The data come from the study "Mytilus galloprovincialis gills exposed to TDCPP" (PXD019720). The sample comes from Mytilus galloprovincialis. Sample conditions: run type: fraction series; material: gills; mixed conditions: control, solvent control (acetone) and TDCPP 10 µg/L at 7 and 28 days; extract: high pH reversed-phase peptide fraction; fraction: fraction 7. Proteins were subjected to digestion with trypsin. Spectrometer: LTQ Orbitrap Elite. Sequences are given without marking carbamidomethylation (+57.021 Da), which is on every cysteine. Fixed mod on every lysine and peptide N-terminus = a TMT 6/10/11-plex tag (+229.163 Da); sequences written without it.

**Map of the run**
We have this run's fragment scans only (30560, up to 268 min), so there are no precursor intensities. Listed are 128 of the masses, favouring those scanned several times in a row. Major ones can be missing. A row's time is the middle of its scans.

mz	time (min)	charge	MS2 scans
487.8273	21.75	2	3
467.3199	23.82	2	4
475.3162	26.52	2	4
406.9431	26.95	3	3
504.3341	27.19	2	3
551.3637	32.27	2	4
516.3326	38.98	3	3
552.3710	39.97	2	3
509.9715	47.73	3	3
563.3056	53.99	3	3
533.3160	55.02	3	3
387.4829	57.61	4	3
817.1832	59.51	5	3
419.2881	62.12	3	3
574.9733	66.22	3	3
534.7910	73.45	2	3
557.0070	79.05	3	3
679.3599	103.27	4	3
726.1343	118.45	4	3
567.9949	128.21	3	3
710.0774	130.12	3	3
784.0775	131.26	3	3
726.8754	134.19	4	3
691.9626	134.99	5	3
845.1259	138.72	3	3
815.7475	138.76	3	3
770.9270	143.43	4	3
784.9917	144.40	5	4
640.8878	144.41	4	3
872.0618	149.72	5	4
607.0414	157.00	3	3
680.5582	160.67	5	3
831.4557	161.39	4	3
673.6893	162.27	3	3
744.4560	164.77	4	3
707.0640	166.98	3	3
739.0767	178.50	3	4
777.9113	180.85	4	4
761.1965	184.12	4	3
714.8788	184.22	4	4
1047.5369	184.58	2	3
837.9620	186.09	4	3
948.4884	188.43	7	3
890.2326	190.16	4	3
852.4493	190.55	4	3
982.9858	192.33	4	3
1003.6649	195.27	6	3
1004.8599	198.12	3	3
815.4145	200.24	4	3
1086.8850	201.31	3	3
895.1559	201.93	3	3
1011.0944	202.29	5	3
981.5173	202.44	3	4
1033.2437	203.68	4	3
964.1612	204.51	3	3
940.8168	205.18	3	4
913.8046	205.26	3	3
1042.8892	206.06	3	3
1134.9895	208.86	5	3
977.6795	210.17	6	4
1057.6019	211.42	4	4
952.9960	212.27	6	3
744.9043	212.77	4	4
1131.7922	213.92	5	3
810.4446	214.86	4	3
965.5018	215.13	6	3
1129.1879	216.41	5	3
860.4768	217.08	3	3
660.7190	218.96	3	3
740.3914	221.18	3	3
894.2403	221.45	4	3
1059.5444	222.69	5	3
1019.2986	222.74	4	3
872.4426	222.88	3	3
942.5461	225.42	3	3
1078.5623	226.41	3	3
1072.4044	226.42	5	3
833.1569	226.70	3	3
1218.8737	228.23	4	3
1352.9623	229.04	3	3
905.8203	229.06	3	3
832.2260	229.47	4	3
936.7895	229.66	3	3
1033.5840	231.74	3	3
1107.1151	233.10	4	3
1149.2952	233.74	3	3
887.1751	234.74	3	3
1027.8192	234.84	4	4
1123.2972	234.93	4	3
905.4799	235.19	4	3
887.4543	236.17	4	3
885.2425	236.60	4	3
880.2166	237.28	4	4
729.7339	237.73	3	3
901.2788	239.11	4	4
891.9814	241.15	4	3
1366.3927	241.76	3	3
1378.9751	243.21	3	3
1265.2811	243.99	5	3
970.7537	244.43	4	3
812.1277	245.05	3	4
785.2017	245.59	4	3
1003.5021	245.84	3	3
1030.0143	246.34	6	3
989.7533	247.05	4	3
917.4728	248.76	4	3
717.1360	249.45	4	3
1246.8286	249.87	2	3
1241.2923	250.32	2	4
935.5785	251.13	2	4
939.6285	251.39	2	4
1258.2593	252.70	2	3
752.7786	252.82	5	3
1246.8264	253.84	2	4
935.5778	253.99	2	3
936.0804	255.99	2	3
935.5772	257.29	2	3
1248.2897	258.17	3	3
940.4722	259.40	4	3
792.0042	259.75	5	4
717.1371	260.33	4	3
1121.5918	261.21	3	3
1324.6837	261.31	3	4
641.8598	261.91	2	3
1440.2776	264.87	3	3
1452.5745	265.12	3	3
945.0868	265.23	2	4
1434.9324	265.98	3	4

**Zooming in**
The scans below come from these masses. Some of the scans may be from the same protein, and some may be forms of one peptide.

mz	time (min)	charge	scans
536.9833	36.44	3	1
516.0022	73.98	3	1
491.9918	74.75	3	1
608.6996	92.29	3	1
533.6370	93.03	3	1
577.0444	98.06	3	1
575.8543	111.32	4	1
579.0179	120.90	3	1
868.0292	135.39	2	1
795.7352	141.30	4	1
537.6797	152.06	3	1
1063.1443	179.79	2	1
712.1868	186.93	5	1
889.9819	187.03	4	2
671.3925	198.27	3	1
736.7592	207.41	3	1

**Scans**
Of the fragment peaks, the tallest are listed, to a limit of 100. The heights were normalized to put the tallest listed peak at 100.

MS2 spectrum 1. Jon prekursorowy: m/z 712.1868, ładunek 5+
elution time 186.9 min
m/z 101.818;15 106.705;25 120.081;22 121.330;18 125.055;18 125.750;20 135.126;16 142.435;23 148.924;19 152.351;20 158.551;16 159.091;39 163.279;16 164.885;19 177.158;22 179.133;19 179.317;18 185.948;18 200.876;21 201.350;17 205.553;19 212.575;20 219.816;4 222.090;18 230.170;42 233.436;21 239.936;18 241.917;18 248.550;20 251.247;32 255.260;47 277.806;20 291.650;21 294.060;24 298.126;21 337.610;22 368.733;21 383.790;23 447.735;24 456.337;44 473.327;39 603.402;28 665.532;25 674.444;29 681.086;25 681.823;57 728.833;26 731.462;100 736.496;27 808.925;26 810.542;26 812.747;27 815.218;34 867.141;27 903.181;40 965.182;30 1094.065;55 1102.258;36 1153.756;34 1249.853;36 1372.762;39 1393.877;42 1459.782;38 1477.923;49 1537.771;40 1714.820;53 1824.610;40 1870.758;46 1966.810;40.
Proposed peptides:
1) LLFAGAGQEFEDDRLTGDSWAAFKPK (0.60)
2) other (0.40)
Protein: Prostaglandin-H2 D-isomerase / glutathione transferase (MGAL_10B084546, A0A8B6DUI6), if the peptide is right
Assignments:
F immonium: 120.081
W immonium: 159.091
cleaved tag: 230.170
b2: 456.337
y2: 473.327
b3: 603.402
b4: 674.444
b5: 731.462

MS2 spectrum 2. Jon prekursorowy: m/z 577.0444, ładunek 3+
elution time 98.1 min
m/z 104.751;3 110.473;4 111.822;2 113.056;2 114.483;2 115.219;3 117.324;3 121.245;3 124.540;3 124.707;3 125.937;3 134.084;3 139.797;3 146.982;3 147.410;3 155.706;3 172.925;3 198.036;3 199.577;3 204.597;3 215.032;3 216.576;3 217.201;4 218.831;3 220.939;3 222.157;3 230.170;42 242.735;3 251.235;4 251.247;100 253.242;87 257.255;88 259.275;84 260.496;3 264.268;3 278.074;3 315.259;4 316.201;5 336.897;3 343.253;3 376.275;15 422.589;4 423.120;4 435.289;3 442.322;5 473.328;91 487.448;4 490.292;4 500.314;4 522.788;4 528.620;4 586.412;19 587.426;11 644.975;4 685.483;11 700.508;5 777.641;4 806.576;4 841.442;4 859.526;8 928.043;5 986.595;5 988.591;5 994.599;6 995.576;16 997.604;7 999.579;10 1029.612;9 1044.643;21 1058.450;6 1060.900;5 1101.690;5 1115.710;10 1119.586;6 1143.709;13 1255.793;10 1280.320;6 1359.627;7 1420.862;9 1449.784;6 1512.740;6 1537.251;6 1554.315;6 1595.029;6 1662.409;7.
Proposed peptides:
1) KLNTEVLPK (0.99)
Protein: Prostaglandin-H2 D-isomerase / glutathione transferase (MGAL_10B084546, A0A8B6DUI6)
Assignments:
cleaved tag: 230.170
y1: 376.275
y2: 473.328
y3: 586.412
b1: 587.426
y4: 685.483
b2: 700.508
y7: 1029.612
b5: 1044.643
a6: 1115.710
b6: 1143.709

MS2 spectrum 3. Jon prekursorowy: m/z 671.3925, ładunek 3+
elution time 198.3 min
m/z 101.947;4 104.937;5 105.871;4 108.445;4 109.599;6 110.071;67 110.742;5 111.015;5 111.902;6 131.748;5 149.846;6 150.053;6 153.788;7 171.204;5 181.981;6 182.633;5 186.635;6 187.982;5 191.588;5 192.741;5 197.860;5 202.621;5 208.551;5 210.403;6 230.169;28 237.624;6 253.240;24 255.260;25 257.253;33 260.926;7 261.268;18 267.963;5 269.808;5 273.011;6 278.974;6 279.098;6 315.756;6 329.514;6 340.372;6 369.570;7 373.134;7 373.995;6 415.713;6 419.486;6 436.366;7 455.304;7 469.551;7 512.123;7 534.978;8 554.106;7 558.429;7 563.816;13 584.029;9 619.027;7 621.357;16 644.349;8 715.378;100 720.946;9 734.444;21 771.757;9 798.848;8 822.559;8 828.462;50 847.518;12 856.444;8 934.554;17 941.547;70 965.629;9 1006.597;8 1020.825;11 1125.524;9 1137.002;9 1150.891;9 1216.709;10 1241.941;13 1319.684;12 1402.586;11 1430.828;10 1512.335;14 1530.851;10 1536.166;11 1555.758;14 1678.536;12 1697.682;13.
Proposed peptides:
1) IQEDILHSLLNMK (0.99)
Protein: SUEL-type lectin domain-containing protein (MGAL_10B066963, A0A8B6FCB4)
Assignments:
H immonium: 110.071
cleaved tag: 230.169
internal QED: 373.134
y3: 621.357
b4: 715.378
y4: 734.444
b5: 828.462
y5: 847.518
y6: 934.554
b6: 941.547

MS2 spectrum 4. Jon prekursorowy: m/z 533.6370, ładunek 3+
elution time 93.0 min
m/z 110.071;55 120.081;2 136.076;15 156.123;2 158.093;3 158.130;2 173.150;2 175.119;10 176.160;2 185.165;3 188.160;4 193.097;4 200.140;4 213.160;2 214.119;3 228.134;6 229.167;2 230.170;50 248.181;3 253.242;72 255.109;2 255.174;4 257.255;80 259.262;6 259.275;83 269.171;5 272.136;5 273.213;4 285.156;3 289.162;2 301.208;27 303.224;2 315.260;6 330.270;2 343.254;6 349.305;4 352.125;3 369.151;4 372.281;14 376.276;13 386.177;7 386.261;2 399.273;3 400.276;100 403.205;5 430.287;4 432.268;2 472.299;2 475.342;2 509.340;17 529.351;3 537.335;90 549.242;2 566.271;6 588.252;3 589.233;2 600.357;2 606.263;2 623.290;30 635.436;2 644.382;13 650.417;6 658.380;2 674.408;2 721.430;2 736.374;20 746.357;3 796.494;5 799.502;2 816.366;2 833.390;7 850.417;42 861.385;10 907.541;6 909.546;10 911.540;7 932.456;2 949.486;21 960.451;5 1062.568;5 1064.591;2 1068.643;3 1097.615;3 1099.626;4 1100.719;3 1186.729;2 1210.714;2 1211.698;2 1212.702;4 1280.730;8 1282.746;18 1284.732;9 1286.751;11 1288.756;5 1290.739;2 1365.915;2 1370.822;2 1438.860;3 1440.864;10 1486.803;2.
Proposed peptides:
1) AVHLVNLGYNNR (0.99)
Protein: SH3 domain-containing protein (MGAL_10B073607, A0A8B6HA24)
Assignments:
H immonium: 110.071
Y immonium: 136.076
y1-NH3: 158.093
y1: 175.119
internal LV-CO: 185.165
internal NL-CO: 200.140
internal LV: 213.160
internal VN: 214.119
internal NL: 228.134
cleaved tag: 230.170
b3++: 269.171
y2-NH3: 272.136
a1: 273.213
internal NLG: 285.156
y2: 289.162
b1: 301.208
a2: 372.281
y3-NH3: 386.177
b2: 400.276
y3: 403.205
b6++: 432.268
a3: 509.340
b3: 537.335
y4-NH3: 549.242
y4: 566.271
y5-NH3: 606.263
y5: 623.290
b4: 650.417
y6: 736.374
y7-NH3: 833.390
y7: 850.417
y8-NH3: 932.456
y8: 949.486
y9: 1062.568

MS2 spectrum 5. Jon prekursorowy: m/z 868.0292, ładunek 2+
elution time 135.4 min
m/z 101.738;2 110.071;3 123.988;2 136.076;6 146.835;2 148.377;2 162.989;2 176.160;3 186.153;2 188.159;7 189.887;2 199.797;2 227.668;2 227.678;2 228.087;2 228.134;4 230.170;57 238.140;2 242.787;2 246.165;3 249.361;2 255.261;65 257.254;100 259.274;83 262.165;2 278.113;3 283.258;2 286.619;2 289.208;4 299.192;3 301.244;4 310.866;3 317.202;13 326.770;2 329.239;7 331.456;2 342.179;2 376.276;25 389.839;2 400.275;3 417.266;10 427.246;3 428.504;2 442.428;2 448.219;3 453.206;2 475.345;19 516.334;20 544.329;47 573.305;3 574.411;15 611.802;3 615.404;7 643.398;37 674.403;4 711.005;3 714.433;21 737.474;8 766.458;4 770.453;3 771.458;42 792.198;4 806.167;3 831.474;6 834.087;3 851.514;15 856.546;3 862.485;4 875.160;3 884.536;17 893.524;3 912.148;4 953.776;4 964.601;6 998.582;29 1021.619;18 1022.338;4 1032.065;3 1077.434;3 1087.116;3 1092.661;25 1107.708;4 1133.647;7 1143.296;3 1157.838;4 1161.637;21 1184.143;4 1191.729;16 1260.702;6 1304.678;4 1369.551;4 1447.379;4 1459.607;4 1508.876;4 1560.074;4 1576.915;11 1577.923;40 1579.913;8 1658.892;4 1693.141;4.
Proposed peptides:
1) SQVVAGINYVVK (0.99)
Protein: Cystatin domain-containing protein (MGAL_10B032146, A0A8B6CUI6)
Assignments:
Y immonium: 136.076
internal QV: 228.134
cleaved tag: 230.170
internal NY: 278.113
a1: 289.208
b1: 317.202
y1: 376.276
a2: 417.266
b2-H2O: 427.246
internal GINY: 448.219
y2: 475.345
a3: 516.334
b3: 544.329
y3: 574.411
a4: 615.404
b4: 643.398
b5: 714.433
y4: 737.474
b6: 771.458
y5: 851.514
a7: 856.546
b7: 884.536
y6: 964.601
b8: 998.582
y7: 1021.619
y8: 1092.661
a9: 1133.647
b9: 1161.637
y9: 1191.729
b10: 1260.702

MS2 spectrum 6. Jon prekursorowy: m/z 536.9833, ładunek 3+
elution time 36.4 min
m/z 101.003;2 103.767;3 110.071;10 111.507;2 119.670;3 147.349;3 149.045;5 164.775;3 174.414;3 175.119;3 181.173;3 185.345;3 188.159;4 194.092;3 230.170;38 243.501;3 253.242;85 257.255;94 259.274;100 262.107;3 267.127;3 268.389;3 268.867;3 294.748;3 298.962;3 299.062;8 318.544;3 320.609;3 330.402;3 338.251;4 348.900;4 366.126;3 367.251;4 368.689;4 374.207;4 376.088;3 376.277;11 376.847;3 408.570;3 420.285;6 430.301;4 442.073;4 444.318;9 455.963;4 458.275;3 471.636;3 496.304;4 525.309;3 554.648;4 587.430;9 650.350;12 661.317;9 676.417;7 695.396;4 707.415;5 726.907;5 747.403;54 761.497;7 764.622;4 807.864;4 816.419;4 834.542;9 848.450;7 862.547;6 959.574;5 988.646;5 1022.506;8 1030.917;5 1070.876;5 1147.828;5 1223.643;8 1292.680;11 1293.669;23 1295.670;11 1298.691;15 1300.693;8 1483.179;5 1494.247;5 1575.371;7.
Proposed peptides:
1) KSSTPNCK (0.99)
Protein: Small subunit ribosomal protein S24 (MGAL_10B052078, A0A8B6DB72)
Assignments:
cleaved tag: 230.170
y4++: 374.207
y1: 376.277
b1: 587.430
y3: 650.350
y4: 747.403
b3: 761.497
a4: 834.542
y5: 848.450
b4: 862.547
y7: 1022.506

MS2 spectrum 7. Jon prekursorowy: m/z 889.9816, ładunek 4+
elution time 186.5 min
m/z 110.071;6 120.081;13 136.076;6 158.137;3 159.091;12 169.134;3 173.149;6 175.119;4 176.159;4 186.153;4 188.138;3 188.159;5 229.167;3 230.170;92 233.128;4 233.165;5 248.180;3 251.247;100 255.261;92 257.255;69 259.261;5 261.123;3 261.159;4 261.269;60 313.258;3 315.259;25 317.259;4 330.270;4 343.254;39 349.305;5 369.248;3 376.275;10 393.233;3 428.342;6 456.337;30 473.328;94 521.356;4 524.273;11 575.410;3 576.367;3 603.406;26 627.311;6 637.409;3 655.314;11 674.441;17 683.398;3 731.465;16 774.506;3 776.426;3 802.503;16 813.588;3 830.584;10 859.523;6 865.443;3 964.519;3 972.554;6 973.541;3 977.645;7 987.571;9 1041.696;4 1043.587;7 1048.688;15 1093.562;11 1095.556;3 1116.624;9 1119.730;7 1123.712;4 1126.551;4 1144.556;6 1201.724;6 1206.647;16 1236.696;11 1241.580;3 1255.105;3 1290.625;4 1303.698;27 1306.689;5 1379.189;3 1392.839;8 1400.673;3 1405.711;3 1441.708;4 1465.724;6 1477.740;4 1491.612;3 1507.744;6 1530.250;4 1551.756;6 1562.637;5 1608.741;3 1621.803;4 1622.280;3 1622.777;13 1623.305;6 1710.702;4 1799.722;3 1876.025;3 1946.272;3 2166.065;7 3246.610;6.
Proposed peptides:
1) LLFAGAGQEFEDDRLTGDSWAAFKPK (0.99)
Protein: Prostaglandin-H2 D-isomerase / glutathione transferase (MGAL_10B084546, A0A8B6DUI6)
Assignments:
F immonium: 120.081
W immonium: 159.091
cleaved tag: 230.170
a1: 315.259
b1: 343.254
y1: 376.275
a2: 428.342
b2: 456.337
y2: 473.328
a3: 575.410
internal AFK: 576.367
b3: 603.406
b4: 674.441
b5: 731.465
a6: 774.506
b6: 802.503
y3: 830.584
b7: 859.523
y4: 977.645
b8: 987.571
y5: 1048.688
b9: 1116.624
y6: 1119.730
b19++: 1126.551
b21++: 1255.105
b22++: 1290.625
y8: 1392.839
y23++: 1477.740
b12: 1507.744
b13: 1622.777

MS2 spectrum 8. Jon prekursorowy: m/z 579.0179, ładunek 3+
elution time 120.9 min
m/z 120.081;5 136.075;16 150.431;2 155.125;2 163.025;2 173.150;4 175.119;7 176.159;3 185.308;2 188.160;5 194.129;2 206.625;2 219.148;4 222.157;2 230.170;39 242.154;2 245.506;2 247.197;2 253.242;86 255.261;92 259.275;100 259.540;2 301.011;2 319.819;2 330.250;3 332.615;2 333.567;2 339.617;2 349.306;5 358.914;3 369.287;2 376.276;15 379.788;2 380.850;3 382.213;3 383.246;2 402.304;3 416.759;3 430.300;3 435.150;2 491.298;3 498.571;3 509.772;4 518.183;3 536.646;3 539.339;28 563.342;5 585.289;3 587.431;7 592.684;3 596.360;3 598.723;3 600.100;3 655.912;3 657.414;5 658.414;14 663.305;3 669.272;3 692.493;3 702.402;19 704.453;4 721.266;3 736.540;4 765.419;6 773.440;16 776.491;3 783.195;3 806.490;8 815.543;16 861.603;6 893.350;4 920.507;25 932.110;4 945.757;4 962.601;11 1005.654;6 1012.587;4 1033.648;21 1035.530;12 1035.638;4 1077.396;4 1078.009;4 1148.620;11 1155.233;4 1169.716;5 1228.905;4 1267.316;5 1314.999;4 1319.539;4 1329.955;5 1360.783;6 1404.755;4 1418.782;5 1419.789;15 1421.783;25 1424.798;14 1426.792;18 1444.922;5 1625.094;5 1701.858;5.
Proposed peptides:
1) KLDFYFSK (0.99)
Protein: TTF-type domain-containing protein (MGAL_10B021321, A0A8B6DEC7)
Assignments:
F immonium: 120.081
Y immonium: 136.075
cleaved tag: 230.170
y1: 376.276
b5++: 563.342
b1: 587.431
y4: 773.440
b3: 815.543
y5: 920.507
b4: 962.601
y6: 1035.530
y7: 1148.620

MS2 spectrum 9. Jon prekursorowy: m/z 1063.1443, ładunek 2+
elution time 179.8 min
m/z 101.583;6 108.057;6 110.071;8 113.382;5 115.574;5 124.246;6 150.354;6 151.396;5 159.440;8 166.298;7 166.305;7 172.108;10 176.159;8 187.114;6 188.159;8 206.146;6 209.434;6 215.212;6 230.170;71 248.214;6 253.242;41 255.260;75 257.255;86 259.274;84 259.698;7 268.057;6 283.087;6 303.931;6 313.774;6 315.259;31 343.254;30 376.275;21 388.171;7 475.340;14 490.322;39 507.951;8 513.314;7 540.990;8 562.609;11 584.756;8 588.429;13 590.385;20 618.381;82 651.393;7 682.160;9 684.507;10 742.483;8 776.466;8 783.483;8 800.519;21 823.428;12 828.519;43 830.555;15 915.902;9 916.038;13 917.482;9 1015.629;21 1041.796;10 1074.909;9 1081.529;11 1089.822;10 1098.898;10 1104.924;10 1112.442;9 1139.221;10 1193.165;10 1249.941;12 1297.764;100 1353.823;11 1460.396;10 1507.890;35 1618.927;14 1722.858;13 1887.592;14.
Proposed peptides:
1) IFQPLPGQGQLELVK (0.99)
Protein: Cystatin domain-containing protein (MGAL_10B032146, A0A8B6CUI6)
Assignments:
cleaved tag: 230.170
a1: 315.259
b1: 343.254
y1: 376.275
y2: 475.340
b2: 490.322
y3: 588.429
a3: 590.385
b3: 618.381
a5: 800.519
b5: 828.519
y5: 830.555
y7: 1015.629
y10: 1297.764
y12: 1507.890
y13-NH3: 1618.927

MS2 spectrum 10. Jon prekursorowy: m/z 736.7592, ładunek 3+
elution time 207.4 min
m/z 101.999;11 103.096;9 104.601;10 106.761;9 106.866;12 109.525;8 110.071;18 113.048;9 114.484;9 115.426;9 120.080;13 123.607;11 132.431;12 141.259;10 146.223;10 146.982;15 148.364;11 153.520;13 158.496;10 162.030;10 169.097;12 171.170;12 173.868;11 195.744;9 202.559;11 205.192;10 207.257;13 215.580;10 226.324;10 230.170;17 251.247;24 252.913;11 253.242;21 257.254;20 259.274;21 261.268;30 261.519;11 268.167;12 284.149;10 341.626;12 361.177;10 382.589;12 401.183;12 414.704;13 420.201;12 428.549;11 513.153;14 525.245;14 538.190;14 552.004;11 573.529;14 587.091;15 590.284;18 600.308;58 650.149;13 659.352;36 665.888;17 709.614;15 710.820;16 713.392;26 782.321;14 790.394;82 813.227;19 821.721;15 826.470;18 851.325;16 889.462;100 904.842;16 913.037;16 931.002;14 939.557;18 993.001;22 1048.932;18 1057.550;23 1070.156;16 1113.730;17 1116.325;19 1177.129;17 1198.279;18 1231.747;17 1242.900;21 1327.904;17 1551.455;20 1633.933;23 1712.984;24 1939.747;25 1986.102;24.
Proposed peptides:
1) EQTAMVPAVILLIPSPSGR (0.90)
Protein: SH3 domain-containing protein (MGAL_10B073607, A0A8B6HA24)
Assignments:
cleaved tag: 230.170
internal VPA: 268.167
y6: 600.308
b4: 659.352
y7: 713.392
b5: 790.394
y8: 826.470
b6: 889.462
y9: 939.557
b8: 1057.550

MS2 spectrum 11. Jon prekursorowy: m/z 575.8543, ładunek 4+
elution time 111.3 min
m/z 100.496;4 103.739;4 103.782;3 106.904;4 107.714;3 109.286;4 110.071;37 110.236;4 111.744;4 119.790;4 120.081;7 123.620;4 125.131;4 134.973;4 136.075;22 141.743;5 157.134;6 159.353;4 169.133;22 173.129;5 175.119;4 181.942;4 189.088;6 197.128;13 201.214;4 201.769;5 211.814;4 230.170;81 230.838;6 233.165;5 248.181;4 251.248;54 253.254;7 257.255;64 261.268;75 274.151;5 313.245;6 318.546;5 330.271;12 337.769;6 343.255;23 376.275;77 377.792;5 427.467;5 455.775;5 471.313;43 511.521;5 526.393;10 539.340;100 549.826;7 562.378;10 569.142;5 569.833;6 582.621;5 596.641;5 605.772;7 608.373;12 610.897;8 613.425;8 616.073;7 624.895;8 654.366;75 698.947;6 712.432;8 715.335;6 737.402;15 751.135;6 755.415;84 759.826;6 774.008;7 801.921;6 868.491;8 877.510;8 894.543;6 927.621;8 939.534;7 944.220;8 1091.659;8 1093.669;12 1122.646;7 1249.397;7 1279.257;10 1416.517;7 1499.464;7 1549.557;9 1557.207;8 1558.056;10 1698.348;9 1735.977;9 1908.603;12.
Proposed peptides:
1) LQHSKPVIALTDYK (0.99)
Protein: SH3 domain-containing protein (MGAL_10B073607, A0A8B6HA24)
Assignments:
H immonium: 110.071
Y immonium: 136.075
internal PV-CO: 169.133
internal PV: 197.128
cleaved tag: 230.170
b1: 343.255
y1: 376.275
b2: 471.313
y2: 539.340
b3: 608.373
b7++: 624.895
y3: 654.366
y4-H2O: 737.402
y4: 755.415
y5: 868.491
y6: 939.534

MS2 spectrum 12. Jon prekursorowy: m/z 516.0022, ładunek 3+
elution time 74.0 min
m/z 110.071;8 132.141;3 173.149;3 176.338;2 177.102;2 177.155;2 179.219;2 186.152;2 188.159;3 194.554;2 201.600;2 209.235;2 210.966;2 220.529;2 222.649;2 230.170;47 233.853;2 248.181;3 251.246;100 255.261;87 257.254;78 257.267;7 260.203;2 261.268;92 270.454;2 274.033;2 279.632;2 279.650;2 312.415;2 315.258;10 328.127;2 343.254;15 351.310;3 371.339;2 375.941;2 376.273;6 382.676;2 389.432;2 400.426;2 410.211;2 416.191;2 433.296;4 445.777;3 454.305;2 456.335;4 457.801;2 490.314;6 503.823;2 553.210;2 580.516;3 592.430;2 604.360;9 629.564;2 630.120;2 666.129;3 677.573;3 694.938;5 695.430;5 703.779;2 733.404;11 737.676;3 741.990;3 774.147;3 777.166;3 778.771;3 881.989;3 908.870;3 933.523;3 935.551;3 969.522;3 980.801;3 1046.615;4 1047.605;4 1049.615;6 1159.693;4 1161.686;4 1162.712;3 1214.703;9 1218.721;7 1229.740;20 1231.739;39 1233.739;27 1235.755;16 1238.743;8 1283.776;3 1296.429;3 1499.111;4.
Proposed peptides:
1) LLKENGGK (0.90)
Protein: Prostaglandin-H2 D-isomerase / glutathione transferase (MGAL_10B084546, A0A8B6DUI6)
Assignments:
cleaved tag: 230.170
a1: 315.258
b1: 343.254
y1: 376.273
y2: 433.296
b2: 456.335
y3: 490.314
y4: 604.360
y5: 733.404

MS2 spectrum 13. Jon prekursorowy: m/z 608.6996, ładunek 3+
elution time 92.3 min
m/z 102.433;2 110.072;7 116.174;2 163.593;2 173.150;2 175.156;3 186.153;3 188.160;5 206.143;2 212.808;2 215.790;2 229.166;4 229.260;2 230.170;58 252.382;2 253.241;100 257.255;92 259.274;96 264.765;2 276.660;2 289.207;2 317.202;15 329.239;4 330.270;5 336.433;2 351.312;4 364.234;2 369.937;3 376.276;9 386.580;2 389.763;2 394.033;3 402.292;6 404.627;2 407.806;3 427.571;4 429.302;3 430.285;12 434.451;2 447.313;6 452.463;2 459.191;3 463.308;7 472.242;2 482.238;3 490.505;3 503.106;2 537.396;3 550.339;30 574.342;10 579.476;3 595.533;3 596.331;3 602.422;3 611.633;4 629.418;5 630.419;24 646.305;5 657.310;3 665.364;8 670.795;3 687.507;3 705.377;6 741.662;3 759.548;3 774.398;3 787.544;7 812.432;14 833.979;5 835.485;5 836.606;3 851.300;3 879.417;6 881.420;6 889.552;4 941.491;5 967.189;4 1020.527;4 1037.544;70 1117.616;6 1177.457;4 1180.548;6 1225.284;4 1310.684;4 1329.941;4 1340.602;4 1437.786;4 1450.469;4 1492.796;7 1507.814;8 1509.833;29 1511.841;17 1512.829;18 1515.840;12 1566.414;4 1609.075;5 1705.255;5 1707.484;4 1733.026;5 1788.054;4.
Proposed peptides:
1) SLKPQFDSSK (0.99)
Protein: Thioredoxin domain-containing protein 12 (MGAL_10B077121, A0A8B6BXD2)
Assignments:
cleaved tag: 230.170
a1: 289.207
b1: 317.202
y1: 376.276
a2: 402.292
b2: 430.285
y2: 463.308
y3: 550.339
y4: 665.364
a3: 759.548
b3: 787.544
y5: 812.432
y7-NH3: 1020.527
y7: 1037.544

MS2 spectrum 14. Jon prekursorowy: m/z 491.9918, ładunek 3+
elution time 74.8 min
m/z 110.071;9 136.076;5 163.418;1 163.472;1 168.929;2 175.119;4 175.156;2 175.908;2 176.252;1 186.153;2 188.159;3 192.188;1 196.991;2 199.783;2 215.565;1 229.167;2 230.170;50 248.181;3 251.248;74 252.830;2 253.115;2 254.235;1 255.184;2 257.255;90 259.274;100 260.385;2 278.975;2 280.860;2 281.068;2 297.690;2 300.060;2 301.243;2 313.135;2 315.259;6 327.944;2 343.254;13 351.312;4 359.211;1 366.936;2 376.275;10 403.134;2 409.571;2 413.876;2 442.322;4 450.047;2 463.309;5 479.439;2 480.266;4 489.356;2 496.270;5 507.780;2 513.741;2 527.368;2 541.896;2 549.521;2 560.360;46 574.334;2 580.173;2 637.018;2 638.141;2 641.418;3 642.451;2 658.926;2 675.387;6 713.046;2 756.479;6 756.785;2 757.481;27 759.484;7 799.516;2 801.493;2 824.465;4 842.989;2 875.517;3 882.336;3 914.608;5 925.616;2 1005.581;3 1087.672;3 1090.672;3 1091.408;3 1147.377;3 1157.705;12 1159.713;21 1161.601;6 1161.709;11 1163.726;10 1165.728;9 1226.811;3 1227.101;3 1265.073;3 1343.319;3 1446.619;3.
Proposed peptides:
1) LVKDPSK (0.90)
Protein: SH3 domain-containing protein (MGAL_10B073607, A0A8B6HA24)
Assignments:
cleaved tag: 230.170
a1: 315.259
b1: 343.254
y1: 376.275
b2: 442.322
y2: 463.309
y3: 560.360
y4: 675.387
b4: 914.608

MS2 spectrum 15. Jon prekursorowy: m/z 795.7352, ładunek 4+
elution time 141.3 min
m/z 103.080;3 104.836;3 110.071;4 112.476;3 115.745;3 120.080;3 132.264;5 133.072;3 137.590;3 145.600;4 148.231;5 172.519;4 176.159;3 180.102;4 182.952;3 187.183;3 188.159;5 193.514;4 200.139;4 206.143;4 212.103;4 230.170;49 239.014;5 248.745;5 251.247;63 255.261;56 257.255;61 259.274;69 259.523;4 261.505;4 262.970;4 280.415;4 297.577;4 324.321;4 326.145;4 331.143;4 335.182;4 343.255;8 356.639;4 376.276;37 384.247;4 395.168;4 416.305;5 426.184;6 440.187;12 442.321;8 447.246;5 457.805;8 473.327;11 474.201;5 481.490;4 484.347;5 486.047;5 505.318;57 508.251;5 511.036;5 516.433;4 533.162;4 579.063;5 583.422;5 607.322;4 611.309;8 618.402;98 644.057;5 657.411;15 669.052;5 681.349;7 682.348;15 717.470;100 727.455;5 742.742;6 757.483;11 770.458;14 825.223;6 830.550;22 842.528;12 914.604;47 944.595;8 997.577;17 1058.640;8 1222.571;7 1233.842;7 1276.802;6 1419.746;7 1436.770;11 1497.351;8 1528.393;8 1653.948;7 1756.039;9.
Compared with scan 14, the neutral mass is about 1705.96 Da heavier. The peaks in common include that scan's b1, b2, b4 and y1.
Proposed peptides:
1) LVKDPSKLDINPNNNIVIEK (0.99)
Protein: SH3 domain-containing protein (MGAL_10B073607, A0A8B6HA24)
Assignments:
cleaved tag: 230.170
internal NPN: 326.145
b1: 343.255
y1: 376.276
internal NPNN: 440.187
b2: 442.321
b4++: 457.805
y2: 505.318
y3: 618.402
y4: 717.470
internal PSKLD: 770.458
y5: 830.550
b9++: 842.528
b4: 914.604
y6: 944.595
y7: 1058.640

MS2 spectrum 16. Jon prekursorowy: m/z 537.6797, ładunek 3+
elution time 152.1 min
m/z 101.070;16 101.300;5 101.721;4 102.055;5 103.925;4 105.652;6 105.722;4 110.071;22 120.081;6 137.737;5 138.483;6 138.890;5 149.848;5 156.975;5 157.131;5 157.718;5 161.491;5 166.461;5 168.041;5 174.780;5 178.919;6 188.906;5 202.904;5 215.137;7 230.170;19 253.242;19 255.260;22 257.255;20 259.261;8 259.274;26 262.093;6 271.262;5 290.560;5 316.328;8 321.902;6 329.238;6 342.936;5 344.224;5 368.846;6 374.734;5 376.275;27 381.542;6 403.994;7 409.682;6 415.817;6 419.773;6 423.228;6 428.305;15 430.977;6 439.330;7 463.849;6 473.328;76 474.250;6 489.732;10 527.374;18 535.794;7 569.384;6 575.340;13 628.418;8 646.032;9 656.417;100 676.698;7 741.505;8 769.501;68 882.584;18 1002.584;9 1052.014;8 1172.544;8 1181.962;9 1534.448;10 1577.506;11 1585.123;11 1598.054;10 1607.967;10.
Proposed peptides:
1) VVVELLQQPK (0.99)
Protein: SH3 domain-containing protein (MGAL_10B073607, A0A8B6HA24)
Assignments:
Q immonium: 101.070
E immonium: 102.055
cleaved tag: 230.170
b1: 329.238
y1: 376.275
b2: 428.305
y2: 473.328
b3: 527.374
a4: 628.418
b4: 656.417
a5: 741.505
b5: 769.501
b6: 882.584

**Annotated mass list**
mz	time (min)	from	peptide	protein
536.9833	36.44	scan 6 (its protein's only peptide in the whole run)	KSSTPNCK	Small subunit ribosomal protein S24 (A0A8B6DB72) (rests on one peptide)
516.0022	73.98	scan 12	LLKENGGK	Prostaglandin-H2 D-isomerase / glutathione transferase (A0A8B6DUI6)
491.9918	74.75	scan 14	LVKDPSK	SH3 domain-containing protein (A0A8B6HA24)
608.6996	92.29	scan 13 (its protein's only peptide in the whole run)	SLKPQFDSSK	Thioredoxin domain-containing protein 12 (A0A8B6BXD2) (rests on one peptide)
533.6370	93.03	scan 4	AVHLVNLGYNNR	SH3 domain-containing protein (A0A8B6HA24)
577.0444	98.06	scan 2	KLNTEVLPK	Prostaglandin-H2 D-isomerase / glutathione transferase (A0A8B6DUI6)
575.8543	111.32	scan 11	LQHSKPVIALTDYK	SH3 domain-containing protein (A0A8B6HA24)
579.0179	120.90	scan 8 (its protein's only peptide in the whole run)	KLDFYFSK	TTF-type domain-containing protein (A0A8B6DEC7) (rests on one peptide)
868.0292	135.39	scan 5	SQVVAGINYVVK	Cystatin domain-containing protein (A0A8B6CUI6)
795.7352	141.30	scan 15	LVKDPSKLDINPNNNIVIEK	SH3 domain-containing protein (A0A8B6HA24)
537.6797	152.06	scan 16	VVVELLQQPK	SH3 domain-containing protein (A0A8B6HA24)
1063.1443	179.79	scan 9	IFQPLPGQGQLELVK	Cystatin domain-containing protein (A0A8B6CUI6)
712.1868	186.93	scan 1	LLFAGAGQEFEDDRLTGDSWAAFKPK (uncertain)	Prostaglandin-H2 D-isomerase / glutathione transferase (A0A8B6DUI6), if the peptide is right
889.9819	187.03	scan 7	LLFAGAGQEFEDDRLTGDSWAAFKPK	Prostaglandin-H2 D-isomerase / glutathione transferase (A0A8B6DUI6)
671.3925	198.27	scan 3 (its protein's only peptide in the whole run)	IQEDILHSLLNMK	SUEL-type lectin domain-containing protein (A0A8B6FCB4) (rests on one peptide)
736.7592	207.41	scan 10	EQTAMVPAVILLIPSPSGR	SH3 domain-containing protein (A0A8B6HA24)

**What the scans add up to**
- Scans 2, 7 and 12: 3 peptides of Prostaglandin-H2 D-isomerase / glutathione transferase (MGAL_10B084546, A0A8B6DUI6). These scans cover residues 21-46, 122-130 and 138-145 of its 208 residues. Scan 1 may belong here too.
- Scans 4, 10, 11, 14, 15 and 16: 6 peptides of SH3 domain-containing protein (MGAL_10B073607, A0A8B6HA24). These scans cover residues 183-194, 319-332, 362-380, 517-526 and 871-890 of its 916 residues.
- Scans 5 and 9: 2 peptides of Cystatin domain-containing protein (MGAL_10B032146, A0A8B6CUI6). These scans cover residues 52-63 and 76-90 of its 101 residues.